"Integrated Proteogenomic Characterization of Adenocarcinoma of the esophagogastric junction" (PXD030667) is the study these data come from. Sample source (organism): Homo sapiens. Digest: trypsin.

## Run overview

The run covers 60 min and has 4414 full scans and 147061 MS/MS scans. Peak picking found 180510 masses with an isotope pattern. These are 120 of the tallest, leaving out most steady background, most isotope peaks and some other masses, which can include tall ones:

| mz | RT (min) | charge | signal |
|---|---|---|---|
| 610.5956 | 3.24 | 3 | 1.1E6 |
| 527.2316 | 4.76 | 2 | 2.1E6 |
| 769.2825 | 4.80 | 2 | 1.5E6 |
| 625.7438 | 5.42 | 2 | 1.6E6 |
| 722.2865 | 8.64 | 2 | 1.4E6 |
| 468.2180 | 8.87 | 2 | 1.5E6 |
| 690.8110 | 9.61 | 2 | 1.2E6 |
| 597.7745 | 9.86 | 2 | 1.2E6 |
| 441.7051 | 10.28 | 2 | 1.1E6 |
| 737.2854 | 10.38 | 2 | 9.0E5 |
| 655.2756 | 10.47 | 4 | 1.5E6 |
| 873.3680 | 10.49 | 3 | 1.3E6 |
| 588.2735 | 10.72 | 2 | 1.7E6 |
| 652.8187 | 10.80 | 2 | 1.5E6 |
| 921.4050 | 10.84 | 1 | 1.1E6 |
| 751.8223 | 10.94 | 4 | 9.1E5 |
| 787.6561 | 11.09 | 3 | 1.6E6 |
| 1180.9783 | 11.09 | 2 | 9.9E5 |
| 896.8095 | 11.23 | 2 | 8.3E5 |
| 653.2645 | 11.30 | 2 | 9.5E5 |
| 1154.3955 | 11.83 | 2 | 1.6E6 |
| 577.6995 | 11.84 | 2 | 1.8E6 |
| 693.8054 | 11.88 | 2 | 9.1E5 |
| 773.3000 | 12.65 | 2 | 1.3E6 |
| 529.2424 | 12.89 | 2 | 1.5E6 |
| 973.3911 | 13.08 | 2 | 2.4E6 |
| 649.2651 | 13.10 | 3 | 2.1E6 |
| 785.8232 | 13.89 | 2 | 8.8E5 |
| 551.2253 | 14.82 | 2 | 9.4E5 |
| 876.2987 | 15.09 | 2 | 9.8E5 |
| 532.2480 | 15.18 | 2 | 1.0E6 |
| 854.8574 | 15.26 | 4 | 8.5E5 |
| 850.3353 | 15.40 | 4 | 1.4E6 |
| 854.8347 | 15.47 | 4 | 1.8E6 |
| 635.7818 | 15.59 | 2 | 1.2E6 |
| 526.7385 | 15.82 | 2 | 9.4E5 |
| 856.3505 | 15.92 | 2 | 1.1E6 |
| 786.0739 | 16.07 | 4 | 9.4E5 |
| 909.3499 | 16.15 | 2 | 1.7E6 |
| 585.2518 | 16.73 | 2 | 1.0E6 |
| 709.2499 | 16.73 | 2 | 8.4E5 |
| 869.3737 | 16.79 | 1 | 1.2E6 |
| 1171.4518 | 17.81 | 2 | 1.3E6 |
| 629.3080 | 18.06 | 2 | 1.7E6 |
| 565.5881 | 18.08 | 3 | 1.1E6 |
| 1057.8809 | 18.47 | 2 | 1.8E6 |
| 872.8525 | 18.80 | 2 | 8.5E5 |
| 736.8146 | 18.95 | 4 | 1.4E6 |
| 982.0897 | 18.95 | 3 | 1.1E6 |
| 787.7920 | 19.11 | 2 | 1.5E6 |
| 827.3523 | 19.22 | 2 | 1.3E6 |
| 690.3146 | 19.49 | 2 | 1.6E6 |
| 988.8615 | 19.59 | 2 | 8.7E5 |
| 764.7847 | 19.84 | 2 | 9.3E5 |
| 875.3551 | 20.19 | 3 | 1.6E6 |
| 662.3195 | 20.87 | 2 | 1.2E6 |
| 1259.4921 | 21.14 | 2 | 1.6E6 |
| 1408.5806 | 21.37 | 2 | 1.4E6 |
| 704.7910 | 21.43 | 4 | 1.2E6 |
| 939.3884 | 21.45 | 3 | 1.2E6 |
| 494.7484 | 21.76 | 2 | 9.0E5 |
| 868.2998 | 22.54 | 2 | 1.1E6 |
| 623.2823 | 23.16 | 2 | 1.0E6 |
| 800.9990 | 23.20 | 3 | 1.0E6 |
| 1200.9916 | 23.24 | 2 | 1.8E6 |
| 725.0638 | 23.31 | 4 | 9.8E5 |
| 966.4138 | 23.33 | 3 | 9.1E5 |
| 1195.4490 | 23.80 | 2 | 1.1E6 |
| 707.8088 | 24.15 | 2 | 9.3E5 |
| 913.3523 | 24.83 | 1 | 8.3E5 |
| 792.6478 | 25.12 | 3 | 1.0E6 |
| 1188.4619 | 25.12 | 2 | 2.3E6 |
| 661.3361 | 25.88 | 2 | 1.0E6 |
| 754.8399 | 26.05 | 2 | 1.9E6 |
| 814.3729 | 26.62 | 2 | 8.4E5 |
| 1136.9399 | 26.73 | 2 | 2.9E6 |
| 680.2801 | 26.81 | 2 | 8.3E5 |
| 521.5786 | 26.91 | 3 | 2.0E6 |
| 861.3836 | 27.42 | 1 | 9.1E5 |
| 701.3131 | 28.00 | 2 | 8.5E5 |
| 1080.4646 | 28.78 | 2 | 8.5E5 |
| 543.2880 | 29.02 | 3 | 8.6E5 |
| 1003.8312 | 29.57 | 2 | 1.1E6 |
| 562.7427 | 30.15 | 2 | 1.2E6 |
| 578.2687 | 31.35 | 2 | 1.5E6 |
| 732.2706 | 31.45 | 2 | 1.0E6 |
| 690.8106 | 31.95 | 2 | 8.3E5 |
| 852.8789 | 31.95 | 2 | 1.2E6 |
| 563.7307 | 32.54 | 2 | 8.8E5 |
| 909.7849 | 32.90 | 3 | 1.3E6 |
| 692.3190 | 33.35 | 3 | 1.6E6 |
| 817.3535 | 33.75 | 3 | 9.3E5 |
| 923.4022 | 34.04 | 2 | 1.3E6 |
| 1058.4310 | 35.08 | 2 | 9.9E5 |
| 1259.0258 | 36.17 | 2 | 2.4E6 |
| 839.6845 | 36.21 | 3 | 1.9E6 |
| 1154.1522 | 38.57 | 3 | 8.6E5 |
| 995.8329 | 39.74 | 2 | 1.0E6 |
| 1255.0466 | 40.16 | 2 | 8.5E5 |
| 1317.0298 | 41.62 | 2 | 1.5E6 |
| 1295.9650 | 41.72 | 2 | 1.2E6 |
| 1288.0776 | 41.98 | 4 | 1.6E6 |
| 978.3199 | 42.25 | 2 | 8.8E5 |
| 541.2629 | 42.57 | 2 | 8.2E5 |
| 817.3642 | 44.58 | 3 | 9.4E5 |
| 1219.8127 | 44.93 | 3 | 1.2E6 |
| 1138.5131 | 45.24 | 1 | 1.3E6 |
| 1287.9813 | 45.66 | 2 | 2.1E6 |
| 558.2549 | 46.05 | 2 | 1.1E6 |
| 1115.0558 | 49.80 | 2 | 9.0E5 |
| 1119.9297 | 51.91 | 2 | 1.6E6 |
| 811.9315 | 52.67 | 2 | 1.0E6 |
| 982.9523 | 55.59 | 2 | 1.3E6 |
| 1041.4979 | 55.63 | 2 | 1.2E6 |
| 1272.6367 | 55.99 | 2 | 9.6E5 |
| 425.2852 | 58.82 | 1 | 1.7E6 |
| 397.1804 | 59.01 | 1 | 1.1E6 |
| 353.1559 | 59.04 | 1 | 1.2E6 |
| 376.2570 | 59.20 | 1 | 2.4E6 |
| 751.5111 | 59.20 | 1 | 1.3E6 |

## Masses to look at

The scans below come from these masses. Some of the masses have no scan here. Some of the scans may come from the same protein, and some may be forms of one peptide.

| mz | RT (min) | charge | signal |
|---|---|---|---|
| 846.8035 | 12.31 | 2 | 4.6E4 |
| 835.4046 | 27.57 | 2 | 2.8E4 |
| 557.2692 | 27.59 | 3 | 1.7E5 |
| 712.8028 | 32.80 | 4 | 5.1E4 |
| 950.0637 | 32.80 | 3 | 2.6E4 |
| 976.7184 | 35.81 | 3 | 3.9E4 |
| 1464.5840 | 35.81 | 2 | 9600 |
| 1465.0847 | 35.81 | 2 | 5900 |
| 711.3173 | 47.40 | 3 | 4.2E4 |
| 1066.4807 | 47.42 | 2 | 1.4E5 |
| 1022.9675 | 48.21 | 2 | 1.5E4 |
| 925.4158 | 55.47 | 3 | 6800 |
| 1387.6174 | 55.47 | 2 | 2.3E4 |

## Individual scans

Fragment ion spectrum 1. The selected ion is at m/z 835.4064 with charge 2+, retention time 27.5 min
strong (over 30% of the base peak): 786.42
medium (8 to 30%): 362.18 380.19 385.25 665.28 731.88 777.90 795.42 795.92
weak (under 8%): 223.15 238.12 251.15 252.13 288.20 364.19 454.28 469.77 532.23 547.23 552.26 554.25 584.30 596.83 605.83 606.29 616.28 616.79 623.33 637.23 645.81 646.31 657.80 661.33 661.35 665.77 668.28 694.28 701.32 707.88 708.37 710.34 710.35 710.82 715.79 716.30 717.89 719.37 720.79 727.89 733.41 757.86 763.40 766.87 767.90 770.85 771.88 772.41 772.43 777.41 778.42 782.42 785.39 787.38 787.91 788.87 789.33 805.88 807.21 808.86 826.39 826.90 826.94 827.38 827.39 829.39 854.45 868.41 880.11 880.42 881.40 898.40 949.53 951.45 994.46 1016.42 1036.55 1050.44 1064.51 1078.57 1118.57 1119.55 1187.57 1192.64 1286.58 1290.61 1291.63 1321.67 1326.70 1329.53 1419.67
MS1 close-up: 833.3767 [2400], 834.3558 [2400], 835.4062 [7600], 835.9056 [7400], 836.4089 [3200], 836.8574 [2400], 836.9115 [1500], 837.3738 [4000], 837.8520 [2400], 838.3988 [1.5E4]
Labelled peaks:
a2 223.15
y2 288.20
b3-H2O 362.18
b3 380.19
y3 385.25
y4-H3PO4 454.28
y4 552.26
y11-H3PO4^2 596.83
b5 606.29
y11^2 645.81
y12-H3PO4^2 661.35
y12-H2O^2 701.32
y12^2 710.34
y13-H3PO4^2 717.89
b6 719.37
y13-H2O^2 757.86
y13^2 766.87
b7-H2O 772.41
y7-H3PO4 782.42
parent-H3PO4^2 786.42
parent-H2O^2 826.39
parent-NH3^2 826.90
y7 880.42
y8 951.45
y9 1064.51
b10 1118.57
b11-H3PO4 1187.57
y11-H3PO4 1192.64
y11 1290.61
y12-H3PO4 1321.67
y12 1419.67
Ranked matches:
1. HIEPELAGRDS[Phospho]PIR	0.99
Source protein: Vacuolar fusion protein CCZ1 homolog (CCZ1, P86791)

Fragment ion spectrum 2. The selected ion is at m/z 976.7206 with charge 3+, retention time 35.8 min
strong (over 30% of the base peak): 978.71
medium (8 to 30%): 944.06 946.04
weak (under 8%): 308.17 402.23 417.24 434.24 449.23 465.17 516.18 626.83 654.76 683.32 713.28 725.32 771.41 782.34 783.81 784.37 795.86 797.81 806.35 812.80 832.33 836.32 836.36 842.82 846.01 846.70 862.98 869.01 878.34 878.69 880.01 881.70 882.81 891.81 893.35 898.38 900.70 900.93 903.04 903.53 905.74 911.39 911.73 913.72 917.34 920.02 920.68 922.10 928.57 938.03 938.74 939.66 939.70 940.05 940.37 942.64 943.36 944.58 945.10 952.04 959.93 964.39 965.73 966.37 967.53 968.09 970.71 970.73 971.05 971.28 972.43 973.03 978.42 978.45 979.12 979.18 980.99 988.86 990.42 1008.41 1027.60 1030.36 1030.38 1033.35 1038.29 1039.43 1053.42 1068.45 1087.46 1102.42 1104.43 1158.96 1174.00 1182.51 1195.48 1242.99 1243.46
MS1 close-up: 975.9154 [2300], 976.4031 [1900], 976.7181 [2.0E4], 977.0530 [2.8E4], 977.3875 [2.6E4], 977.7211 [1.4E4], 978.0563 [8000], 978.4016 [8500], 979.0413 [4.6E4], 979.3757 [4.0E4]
Labelled peaks:
b3 308.17
b6 713.28
y5 725.32
b14^2 797.81
b15-H3PO4^2 832.33
y22^3 920.02
parent-H3PO4^3 944.06
parent-H2O^3 970.71
parent-NH3^3 971.05
b9 1030.36
b19-H3PO4^2 1053.42
y8 1068.45
b19^2 1102.42
y19^2 1158.96
Ranked matches:
1. IGHHS[Phospho]TSDDSSAYRS[Phospho]VDEVNYWDK	0.50
2. IGHHSTS[Phospho]DDSSAYRS[Phospho]VDEVNYWDK	0.05
3. IGHHS[Phospho]TSDDSS[Phospho]AYRSVDEVNYWDK	0.05
4. IGHHS[Phospho]TSDDS[Phospho]SAYRSVDEVNYWDK	0.05
Positional isomers that this scan does not fully resolve.
Source protein: 2-oxoisovalerate dehydrogenase subunit alpha, mitochondrial (BCKDHA, P12694), if the peptide is right

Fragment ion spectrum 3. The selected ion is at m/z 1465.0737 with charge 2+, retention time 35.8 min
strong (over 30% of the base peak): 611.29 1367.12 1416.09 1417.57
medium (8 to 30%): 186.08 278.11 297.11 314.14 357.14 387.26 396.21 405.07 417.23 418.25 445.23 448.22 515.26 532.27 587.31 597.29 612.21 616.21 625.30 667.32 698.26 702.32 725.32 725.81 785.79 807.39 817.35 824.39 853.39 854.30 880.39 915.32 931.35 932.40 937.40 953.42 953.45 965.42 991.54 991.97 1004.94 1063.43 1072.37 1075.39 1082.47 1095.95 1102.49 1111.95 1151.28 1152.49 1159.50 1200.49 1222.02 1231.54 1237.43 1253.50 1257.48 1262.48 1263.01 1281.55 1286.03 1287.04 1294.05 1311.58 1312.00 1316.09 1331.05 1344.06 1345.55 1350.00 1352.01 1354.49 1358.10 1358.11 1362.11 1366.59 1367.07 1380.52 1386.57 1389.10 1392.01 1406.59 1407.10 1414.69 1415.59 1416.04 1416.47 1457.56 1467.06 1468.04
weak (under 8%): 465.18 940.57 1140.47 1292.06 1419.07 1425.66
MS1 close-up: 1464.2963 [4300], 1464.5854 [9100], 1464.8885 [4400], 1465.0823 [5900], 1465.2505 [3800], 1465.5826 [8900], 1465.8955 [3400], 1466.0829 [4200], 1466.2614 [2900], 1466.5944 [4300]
Labelled peaks:
a4 417.23
b4 445.23
y3 448.22
b5 532.27
y4 611.29
b7-H3PO4 702.32
y5 725.32
b8-H3PO4 817.35
y6 824.39
b8 915.32
b9-H3PO4 932.40
y7 953.45
parent-H3PO4^2 1415.59
parent-H3PO4^2 isotope 1416.09
Ranked matches:
1. IGHHSTS[Phospho]DDSSAYRS[Phospho]VDEVNYWDK selected as M+1	0.10
2. IGHHSTS[Phospho]DDS[Phospho]SAYRSVDEVNYWDK selected as M+1	0.10
3. IGHHSTS[Phospho]DDSSAY[Phospho]RSVDEVNYWDK selected as M+1	0.10
4. IGHHSTS[Phospho]DDSS[Phospho]AYRSVDEVNYWDK selected as M+1	0.10
Positional isomers that this scan does not fully resolve.
Source protein: 2-oxoisovalerate dehydrogenase subunit alpha, mitochondrial (BCKDHA, P12694), if the peptide is right

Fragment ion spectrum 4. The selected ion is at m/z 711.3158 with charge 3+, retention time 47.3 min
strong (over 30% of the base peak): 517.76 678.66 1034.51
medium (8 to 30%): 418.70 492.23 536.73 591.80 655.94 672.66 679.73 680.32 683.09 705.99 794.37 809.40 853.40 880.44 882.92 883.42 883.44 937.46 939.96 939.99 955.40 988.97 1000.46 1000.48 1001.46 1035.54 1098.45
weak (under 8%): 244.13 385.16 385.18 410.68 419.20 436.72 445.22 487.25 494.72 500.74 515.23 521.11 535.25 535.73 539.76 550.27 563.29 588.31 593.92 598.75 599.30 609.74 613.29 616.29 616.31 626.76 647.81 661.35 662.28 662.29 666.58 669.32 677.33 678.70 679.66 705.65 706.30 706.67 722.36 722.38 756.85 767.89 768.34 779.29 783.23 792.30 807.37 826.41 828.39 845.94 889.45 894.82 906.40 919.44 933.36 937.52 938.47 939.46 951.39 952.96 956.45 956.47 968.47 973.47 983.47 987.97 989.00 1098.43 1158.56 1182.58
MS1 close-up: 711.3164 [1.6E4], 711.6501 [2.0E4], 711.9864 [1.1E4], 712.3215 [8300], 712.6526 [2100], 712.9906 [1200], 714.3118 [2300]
Labelled peaks:
y2-H2O 244.13
b4-H3PO4 385.18
b9-H3PO4^2 500.74
y10^2 517.76
b12-H3PO4^2 613.29
b11^2 626.76
b12^2 662.28
parent-H3PO4^3 678.66
parent-NH3^3 705.65
y6 722.36
b15-H3PO4^2 756.85
y14^2 767.89
y7 809.40
b8-H3PO4 853.40
y8 880.44
y16^2 882.92
y16^2 isotope 883.42
y9-H2O 919.44
b8-H2O 933.36
y9 937.46
y17^2 939.46
b8 951.39
b9-H3PO4 1000.48
y10 1034.51
b9 1098.45
Ranked matches:
1. S[Phospho]SLDDKPQFPGASAEFIDK	0.50
2. SS[Phospho]LDDKPQFPGASAEFIDK	0.50
Positional isomers that this scan does not fully resolve.
Source protein: 2-oxoisovalerate dehydrogenase subunit alpha, mitochondrial (BCKDHA, P12694)

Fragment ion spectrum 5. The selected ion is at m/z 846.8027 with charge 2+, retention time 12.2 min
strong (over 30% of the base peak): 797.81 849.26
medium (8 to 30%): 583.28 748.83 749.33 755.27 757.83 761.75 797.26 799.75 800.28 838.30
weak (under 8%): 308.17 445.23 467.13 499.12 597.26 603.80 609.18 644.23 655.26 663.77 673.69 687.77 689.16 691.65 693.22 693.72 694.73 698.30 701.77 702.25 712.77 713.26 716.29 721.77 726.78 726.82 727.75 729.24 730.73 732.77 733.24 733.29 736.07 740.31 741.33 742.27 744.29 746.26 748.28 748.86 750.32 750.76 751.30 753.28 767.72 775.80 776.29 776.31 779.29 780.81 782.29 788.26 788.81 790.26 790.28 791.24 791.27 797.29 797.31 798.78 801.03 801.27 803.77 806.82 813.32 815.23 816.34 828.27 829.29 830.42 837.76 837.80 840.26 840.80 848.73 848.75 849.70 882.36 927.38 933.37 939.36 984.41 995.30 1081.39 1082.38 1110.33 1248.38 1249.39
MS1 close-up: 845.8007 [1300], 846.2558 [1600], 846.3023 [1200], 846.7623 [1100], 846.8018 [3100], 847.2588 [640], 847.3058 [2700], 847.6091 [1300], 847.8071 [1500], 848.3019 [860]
Labelled peaks:
b3 308.17
b4 445.23
y5 583.28
y11-H3PO4^2 644.23
y11^2 693.22
y6 698.30
y12-H3PO4^2 712.77
b13-H2O^2 750.76
y12^2 761.75
b7-H3PO4 782.29
y13^2 790.26
parent-H3PO4^2 797.81
parent-H2O^2 837.80
parent-NH3^2 838.30
y8-H3PO4 882.36
b8 995.30
y9 1081.39
b9 1110.33
y10 1248.38
Ranked matches:
1. IGHHS[Phospho]TS[Phospho]DDSSAYR	0.80
2. IGHHS[Phospho]T[Phospho]SDDSSAYR	0.15
Positional isomers that this scan does not fully resolve.
Source protein: 2-oxoisovalerate dehydrogenase subunit alpha, mitochondrial (BCKDHA, P12694)

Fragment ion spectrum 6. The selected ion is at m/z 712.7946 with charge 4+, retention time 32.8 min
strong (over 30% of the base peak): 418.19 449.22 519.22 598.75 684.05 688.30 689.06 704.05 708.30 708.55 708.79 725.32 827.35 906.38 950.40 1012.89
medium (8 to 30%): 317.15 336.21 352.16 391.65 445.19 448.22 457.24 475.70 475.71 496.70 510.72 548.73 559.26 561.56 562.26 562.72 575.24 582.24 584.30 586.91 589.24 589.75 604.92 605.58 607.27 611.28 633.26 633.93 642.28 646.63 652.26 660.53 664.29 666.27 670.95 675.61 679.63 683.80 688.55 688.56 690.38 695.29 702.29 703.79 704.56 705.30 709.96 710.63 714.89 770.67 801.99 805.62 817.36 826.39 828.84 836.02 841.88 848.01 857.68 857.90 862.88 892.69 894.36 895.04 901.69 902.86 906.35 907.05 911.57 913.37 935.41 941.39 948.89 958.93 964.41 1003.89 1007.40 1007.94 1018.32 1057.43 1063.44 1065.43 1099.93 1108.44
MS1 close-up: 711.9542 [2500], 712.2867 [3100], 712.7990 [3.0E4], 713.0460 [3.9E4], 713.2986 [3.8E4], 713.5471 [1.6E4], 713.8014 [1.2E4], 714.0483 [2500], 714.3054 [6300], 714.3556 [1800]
Labelled peaks:
b8^2 418.19
y3 448.22
b9^2 475.70
b10^2 519.22
b12-H2O^2 589.24
y4 611.28
b18^3 675.61
parent-H3PO4^4 688.30
parent-H3PO4^4 isotope 688.55
parent-H2O^4 708.30
parent-NH3^4 708.55
parent-NH3^4 isotope 708.79
y5 725.32
y20^3 801.99
b8-H2O 817.36
y12^2 827.35
y13^2 862.88
y14^2 906.38
y7-H2O 935.41
y15-NH3^2 941.39
b9 950.40
b18-H2O^2 1003.89
y16^2 1007.40
b18^2 1012.89
y18-NH3^2 1099.93
y18^2 1108.44
Ranked matches:
1. IGHHSTSDDSSAY[Phospho]RSVDEVNYWDK	0.70
2. IGHHSTSDDSSAYRS[Phospho]VDEVNYWDK	0.15
Positional isomers that this scan does not fully resolve.
Source protein: 2-oxoisovalerate dehydrogenase subunit alpha, mitochondrial (BCKDHA, P12694)

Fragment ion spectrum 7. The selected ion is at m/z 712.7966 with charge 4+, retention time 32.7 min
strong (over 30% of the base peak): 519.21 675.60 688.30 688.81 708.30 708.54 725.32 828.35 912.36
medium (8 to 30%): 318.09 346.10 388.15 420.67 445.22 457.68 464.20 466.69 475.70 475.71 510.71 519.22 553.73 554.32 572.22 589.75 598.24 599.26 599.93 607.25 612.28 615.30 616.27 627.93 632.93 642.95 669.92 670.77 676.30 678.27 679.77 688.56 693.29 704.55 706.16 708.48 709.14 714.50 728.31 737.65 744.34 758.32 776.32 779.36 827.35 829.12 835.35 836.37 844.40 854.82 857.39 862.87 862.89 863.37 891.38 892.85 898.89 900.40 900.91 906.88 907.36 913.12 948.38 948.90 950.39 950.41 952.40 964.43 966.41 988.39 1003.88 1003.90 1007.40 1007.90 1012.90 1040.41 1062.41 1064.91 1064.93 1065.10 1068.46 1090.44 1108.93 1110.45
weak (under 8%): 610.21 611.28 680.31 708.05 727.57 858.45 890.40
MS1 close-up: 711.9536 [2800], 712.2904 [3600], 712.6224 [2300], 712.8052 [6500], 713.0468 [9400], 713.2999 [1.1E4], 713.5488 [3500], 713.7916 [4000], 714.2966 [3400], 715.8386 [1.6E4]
Labelled peaks:
SDD internal 318.09
b4 445.22
b9-H2O^2 466.69
b9^2 475.70
b10^2 519.21
b11-H2O^2 553.73
b12^2 598.24
y4 611.28
b6-H2O 615.30
b13-H2O^2 670.77
b18^3 675.60
b13^2 679.77
parent-H3PO4^4 688.30
parent-H3PO4^4 isotope 688.56
parent-H3PO4^4 2nd isotope 688.81
parent-H2O^4 708.30
parent-NH3^4 708.54
y5 725.32
y12^2 827.35
b8 835.35
y14-H3PO4^2 857.39
y13^2 862.87
y13^2 isotope 863.37
y15-H3PO4^2 900.91
y23^3 912.36
b17^2 948.38
b9 950.39
b18-H2O^2 1003.90
y16^2 1007.40
y16^2 isotope 1007.90
b18^2 1012.90
b19^2 1062.41
y17^2 1064.93
y8 1068.46
b20-H2O^2 1110.45
Ranked matches:
1. IGHHSTSDDSSAYRS[Phospho]VDEVNYWDK	0.80
2. IGHHSTSDDSSAY[Phospho]RSVDEVNYWDK	0.10
3. IGHHSTSDDSS[Phospho]AYRSVDEVNYWDK	0.05
Positional isomers that this scan does not fully resolve.
Source protein: 2-oxoisovalerate dehydrogenase subunit alpha, mitochondrial (BCKDHA, P12694)

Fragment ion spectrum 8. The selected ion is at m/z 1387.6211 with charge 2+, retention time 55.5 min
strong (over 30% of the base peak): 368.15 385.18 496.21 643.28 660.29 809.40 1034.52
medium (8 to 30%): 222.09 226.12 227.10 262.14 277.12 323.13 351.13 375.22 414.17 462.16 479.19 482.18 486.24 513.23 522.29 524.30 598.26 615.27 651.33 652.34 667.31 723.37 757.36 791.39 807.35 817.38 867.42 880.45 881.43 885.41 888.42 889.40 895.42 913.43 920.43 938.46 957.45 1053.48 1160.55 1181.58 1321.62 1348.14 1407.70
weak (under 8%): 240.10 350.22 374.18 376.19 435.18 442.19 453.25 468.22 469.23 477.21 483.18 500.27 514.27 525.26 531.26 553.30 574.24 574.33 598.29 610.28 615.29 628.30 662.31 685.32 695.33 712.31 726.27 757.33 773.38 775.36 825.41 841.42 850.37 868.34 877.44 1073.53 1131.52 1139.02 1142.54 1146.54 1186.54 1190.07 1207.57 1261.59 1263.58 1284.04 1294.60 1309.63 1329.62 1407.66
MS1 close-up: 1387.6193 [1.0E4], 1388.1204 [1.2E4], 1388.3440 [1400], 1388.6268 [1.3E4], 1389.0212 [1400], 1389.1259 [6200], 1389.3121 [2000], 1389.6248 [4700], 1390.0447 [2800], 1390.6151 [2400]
Labelled peaks:
b2-H2O 222.09
PQ internal 226.12
b2 240.10
y2 262.14
b3-NH3 351.13
b3 368.15
y3 375.22
QQQ internal 385.18
a4 468.22
b4-NH3 479.19
b4 496.21
PGASAE internal 513.23
y4 522.29
PQFPGA internal 598.29
a5 615.29
b5 643.28
y5 651.33
y13-NH3^2 695.33
b6-H3PO4 712.31
y7-H2O 791.39
y7 809.40
y15^2 825.41
y8 880.45
y9-NH3 920.43
y10 1034.52
y20-NH3^2 1131.52
y11 1181.58
y12 1309.63
Ranked matches:
1. [Gln->pyro-Glu]-QQQQFS[Phospho]SLDDKPQFPGASAEFIDK	0.65
2. [Gln->pyro-Glu]-QQQQFSS[Phospho]LDDKPQFPGASAEFIDK	0.30
Positional isomers that this scan does not fully resolve.
Source protein: 2-oxoisovalerate dehydrogenase subunit alpha, mitochondrial (BCKDHA, P12694)

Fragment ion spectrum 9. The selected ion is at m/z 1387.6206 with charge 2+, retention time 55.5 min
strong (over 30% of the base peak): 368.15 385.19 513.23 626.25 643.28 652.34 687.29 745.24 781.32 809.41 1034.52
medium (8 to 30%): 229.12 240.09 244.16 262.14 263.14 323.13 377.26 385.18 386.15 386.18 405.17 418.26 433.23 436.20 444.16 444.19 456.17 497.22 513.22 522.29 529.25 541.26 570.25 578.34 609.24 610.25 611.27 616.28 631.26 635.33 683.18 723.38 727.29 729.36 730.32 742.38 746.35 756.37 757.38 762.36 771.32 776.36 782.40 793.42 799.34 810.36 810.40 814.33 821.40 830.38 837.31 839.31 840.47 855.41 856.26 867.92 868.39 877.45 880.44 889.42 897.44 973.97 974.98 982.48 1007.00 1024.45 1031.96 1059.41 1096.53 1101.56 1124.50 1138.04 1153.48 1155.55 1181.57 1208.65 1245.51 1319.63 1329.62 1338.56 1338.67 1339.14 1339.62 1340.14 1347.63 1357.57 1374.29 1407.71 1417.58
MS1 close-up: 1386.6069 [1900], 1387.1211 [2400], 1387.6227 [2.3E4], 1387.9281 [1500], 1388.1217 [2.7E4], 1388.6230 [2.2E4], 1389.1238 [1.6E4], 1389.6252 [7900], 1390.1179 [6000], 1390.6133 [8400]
Labelled peaks:
b2 240.09
y2 262.14
b3 368.15
y4 522.29
b5-NH3 626.25
b5 643.28
b6 730.32
b7-H3PO4 799.34
y7 809.41
y8 880.44
y18-H3PO4^2 973.97
y10 1034.52
y11 1181.57
Ranked matches:
1. [Gln->pyro-Glu]-QQQQFSS[Phospho]LDDKPQFPGASAEFIDK	0.85
Source protein: 2-oxoisovalerate dehydrogenase subunit alpha, mitochondrial (BCKDHA, P12694)

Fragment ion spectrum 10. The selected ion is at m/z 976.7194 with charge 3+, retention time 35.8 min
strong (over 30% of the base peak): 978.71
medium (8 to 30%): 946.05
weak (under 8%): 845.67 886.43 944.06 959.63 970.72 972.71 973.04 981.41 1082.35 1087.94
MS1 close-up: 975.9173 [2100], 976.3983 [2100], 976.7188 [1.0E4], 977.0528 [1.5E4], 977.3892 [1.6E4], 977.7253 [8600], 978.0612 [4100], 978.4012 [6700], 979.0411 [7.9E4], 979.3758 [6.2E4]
Labelled peaks: none
Ranked matches: no confident match

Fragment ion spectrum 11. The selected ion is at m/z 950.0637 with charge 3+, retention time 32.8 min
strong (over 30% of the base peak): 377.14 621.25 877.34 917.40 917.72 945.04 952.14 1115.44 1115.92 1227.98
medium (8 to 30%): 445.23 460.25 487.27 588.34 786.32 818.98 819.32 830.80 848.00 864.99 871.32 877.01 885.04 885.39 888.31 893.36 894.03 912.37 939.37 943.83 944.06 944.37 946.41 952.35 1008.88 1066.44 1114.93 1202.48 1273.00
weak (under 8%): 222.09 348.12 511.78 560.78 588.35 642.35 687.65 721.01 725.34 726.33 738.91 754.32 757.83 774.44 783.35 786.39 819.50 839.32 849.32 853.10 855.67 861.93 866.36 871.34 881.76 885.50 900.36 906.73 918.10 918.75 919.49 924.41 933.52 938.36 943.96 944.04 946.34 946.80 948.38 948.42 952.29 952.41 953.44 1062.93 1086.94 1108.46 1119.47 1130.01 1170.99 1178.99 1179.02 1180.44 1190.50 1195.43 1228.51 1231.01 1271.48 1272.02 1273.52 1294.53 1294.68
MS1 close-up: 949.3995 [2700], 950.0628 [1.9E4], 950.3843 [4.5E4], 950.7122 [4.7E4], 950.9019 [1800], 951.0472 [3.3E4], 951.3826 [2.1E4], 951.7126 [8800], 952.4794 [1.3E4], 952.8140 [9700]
Labelled peaks:
b4 445.23
y5 725.34
parent-H3PO4^3 917.40
b17-H2O^2 939.37
parent-H2O^3 944.06
b17^2 948.38
y7 953.44
y18^2 1108.46
b20^2 1119.47
y20^2 1202.48
Ranked matches:
1. IGHHSTSDDSSAY[Phospho]RSVDEVNYWDK	0.50
Source protein: 2-oxoisovalerate dehydrogenase subunit alpha, mitochondrial (BCKDHA, P12694), if the peptide is right

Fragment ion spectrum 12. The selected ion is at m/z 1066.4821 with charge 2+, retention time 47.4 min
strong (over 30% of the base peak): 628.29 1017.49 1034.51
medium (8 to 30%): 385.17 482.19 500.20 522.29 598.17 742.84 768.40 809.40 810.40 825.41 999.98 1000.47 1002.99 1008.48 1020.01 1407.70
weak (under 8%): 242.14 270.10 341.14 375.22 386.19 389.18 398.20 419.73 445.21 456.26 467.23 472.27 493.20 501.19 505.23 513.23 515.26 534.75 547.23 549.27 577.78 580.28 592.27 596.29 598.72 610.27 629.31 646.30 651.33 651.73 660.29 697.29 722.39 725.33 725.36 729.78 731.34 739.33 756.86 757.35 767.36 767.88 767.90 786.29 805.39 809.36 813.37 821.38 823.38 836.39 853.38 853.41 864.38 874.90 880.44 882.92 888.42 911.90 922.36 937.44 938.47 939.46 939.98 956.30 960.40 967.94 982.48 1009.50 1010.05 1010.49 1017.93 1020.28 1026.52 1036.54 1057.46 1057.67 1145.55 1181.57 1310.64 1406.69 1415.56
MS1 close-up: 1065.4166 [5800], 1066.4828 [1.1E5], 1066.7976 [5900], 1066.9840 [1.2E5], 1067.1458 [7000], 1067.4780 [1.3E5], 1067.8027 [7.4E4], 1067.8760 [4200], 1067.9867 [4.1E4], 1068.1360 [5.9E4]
Relative to scan 9, the neutral mass is about 642.28 Da lighter. Recurring here: that scan's y4, y7, y8, y10 and y11.
Labelled peaks:
y3 375.22
b4-H3PO4 385.17
b5-H3PO4 500.20
PGASAE internal 513.23
y4 522.29
b10-H3PO4^2 549.27
b11-H3PO4^2 577.78
b5 598.17
b6-H3PO4 628.29
y5 651.33
b13-NH3^2 697.29
b7-H3PO4 725.36
b15-H3PO4^2 756.86
b15-H3PO4^2 isotope 757.35
y14^2 767.90
y7 809.40
y15^2 825.41
b8-H3PO4 853.41
y8 880.44
y16^2 882.92
y17^2 939.46
b9-H3PO4 1000.47
parent-H3PO4^2 1017.49
y10 1034.51
parent-H2O^2 1057.46
y11 1181.57
y13 1406.69
Ranked matches:
1. S[Phospho]SLDDKPQFPGASAEFIDK	0.90
2. SS[Phospho]LDDKPQFPGASAEFIDK	0.05
Positional isomers that this scan does not fully resolve.
Source protein: 2-oxoisovalerate dehydrogenase subunit alpha, mitochondrial (BCKDHA, P12694)

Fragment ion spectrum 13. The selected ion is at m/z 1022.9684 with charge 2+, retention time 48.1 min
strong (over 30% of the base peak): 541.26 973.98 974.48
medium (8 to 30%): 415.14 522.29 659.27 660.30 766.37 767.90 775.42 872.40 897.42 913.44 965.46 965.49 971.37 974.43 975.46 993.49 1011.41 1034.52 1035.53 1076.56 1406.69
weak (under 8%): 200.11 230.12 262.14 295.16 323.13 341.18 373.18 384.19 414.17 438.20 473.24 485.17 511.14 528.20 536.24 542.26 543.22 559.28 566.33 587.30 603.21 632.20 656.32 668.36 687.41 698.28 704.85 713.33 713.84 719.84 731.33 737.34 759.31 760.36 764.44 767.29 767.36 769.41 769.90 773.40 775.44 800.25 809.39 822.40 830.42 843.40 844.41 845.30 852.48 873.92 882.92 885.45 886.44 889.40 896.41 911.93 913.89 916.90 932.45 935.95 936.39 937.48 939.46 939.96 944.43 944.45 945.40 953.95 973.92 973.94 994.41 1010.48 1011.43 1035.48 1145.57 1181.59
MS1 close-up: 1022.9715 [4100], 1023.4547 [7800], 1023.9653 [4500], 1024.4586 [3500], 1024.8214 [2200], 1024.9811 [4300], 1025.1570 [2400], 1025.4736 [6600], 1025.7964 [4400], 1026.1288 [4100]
Compared with scan 12, this peptide measures about 87.03 Da lighter. The peaks in common include scan 12's y4, y7, y10, y11, y13, y14^2, y16^2 and y17^2. Shifted by that mass: scan 12's b5 to 511.14 (b4 here).
Labelled peaks:
y2 262.14
DKP internal 341.18
b4 511.14
y4 522.29
b5-H3PO4 541.26
b14-H3PO4^2 713.33
b14-H3PO4^2 isotope 713.84
b7-H3PO4 766.37
y14^2 767.90
y7 809.39
b16-H3PO4^2 843.40
y16-H2O^2 873.92
y16^2 882.92
b8-H3PO4 913.44
y9 937.48
y17^2 939.46
y17^2 isotope 939.96
parent-H3PO4^2 973.98
parent-H3PO4^2 isotope 974.48
b9-H3PO4 1010.48
b8 1011.41
y10 1034.52
y11 1181.59
y13 1406.69
Ranked matches:
1. S[Phospho]LDDKPQFPGASAEFIDK	0.99
Source protein: 2-oxoisovalerate dehydrogenase subunit alpha, mitochondrial (BCKDHA, P12694)

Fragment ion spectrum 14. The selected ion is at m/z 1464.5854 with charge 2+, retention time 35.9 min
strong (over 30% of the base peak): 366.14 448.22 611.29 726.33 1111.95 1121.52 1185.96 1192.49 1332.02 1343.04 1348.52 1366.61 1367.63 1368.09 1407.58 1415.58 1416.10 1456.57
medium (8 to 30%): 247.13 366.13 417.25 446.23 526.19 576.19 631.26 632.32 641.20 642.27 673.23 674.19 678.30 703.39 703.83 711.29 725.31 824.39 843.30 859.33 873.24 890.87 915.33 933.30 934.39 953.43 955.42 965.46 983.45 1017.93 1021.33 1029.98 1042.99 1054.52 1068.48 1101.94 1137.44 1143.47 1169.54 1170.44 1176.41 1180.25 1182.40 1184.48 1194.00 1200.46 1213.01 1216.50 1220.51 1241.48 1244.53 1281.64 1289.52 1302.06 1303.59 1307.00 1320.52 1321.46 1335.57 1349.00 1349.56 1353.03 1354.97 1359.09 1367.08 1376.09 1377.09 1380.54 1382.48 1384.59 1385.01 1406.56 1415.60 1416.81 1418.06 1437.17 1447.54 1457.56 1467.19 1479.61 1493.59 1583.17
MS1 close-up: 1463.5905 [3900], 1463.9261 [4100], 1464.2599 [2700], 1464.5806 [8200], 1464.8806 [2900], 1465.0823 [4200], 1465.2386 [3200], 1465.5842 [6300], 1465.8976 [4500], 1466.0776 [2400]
Labelled peaks:
y3 448.22
y5 725.31
y6 824.39
b8 915.33
y7 953.43
parent-H3PO4^2 1415.60
Ranked matches:
1. IGHHS[Phospho]TSDDSSAY[Phospho]RSVDEVNYWDK	0.30
2. IGHHS[Phospho]TSDDSSAYRS[Phospho]VDEVNYWDK	0.15
3. IGHHS[Phospho]TS[Phospho]DDSSAYRSVDEVNYWDK	0.10
4. IGHHS[Phospho]TSDDS[Phospho]SAYRSVDEVNYWDK	0.10
Positional isomers that this scan does not fully resolve.
Source protein: 2-oxoisovalerate dehydrogenase subunit alpha, mitochondrial (BCKDHA, P12694), if the peptide is right

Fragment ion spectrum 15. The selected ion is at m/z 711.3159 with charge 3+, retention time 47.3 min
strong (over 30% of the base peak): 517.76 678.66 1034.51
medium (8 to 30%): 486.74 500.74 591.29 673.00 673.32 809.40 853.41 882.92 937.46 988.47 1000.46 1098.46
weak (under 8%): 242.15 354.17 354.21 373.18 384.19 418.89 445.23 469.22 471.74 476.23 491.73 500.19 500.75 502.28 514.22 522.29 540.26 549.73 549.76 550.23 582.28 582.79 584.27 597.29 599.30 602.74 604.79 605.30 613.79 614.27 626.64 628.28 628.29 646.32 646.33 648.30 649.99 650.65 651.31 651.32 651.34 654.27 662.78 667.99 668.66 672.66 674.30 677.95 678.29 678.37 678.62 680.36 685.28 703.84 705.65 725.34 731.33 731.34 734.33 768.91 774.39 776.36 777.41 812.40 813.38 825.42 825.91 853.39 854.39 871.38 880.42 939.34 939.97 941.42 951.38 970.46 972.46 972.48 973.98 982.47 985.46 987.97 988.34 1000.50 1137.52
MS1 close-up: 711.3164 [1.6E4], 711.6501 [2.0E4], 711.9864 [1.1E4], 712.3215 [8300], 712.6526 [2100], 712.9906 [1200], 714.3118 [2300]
The same neutral mass as scan 12, in a different charge state and at about the same time. A modification may sit on another residue here, which would move the fragments between the two sites. The peaks in common include that scan's y4, y5, y7, y8, y10 and y16^2.
Labelled peaks:
KPQ internal 354.21
PQF internal 373.18
b5-H3PO4 500.19
b9-H3PO4^2 500.74
y10^2 517.76
y4 522.29
b9^2 549.73
b9^2 isotope 550.23
y11-H2O^2 582.28
y11^2 591.29
b6-H3PO4 628.29
y12-H2O^2 646.32
y5 651.34
parent-H3PO4^3 678.66
y13^2 703.84
parent-NH3^3 705.65
b7-H3PO4 725.34
y7 809.40
b8-H3PO4 853.41
y8 880.42
y16^2 882.92
y9 937.46
b8 951.38
y18-H3PO4^2 973.98
b9-H3PO4 1000.46
y10 1034.51
b9 1098.46
Ranked matches:
1. SS[Phospho]LDDKPQFPGASAEFIDK	0.60
2. S[Phospho]SLDDKPQFPGASAEFIDK	0.35
Positional isomers that this scan does not fully resolve.
Source protein: 2-oxoisovalerate dehydrogenase subunit alpha, mitochondrial (BCKDHA, P12694)

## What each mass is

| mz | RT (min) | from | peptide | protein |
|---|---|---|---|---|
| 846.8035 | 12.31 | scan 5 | IGHHS[Phospho]TS[Phospho]DDSSAYR (site uncertain) | BCKDHA |
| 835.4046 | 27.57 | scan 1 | HIEPELAGRDS[Phospho]PIR | CCZ1 |
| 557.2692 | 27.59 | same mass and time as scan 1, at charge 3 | HIEPELAGRDS[Phospho]PIR | CCZ1 |
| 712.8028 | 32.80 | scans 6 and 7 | IGHHSTSDDSSAYRS[Phospho]VDEVNYWDK (site uncertain) | BCKDHA |
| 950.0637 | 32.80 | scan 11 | IGHHSTSDDSSAY[Phospho]RSVDEVNYWDK (uncertain) | BCKDHA, if the peptide is right |
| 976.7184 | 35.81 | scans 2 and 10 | IGHHS[Phospho]TSDDSSAYRS[Phospho]VDEVNYWDK (uncertain) | BCKDHA, if the peptide is right |
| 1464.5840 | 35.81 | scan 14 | IGHHS[Phospho]TSDDSSAY[Phospho]RSVDEVNYWDK (only a guess) | BCKDHA, if the peptide is right |
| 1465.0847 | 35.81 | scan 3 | IGHHSTS[Phospho]DDSSAYRS[Phospho]VDEVNYWDK selected as M+1 (only a guess) | BCKDHA, if the peptide is right |
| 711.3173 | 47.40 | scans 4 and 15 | SS[Phospho]LDDKPQFPGASAEFIDK (site uncertain) | BCKDHA |
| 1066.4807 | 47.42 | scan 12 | S[Phospho]SLDDKPQFPGASAEFIDK (site uncertain) | BCKDHA |
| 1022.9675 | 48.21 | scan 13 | S[Phospho]LDDKPQFPGASAEFIDK | BCKDHA |
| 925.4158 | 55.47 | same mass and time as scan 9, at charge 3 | [Gln->pyro-Glu]-QQQQFSS[Phospho]LDDKPQFPGASAEFIDK | BCKDHA |
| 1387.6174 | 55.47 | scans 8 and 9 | [Gln->pyro-Glu]-QQQQFSS[Phospho]LDDKPQFPGASAEFIDK | BCKDHA |

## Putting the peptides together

- Scans 4, 5, 6, 7, 8, 9, 12, 13 and 15: 5 peptides of 2-oxoisovalerate dehydrogenase subunit alpha, mitochondrial (BCKDHA, P12694). These scans cover residues 41-64 and 333-356 of its 445 residues. Scans 2, 3, 11 and 14 may belong here too.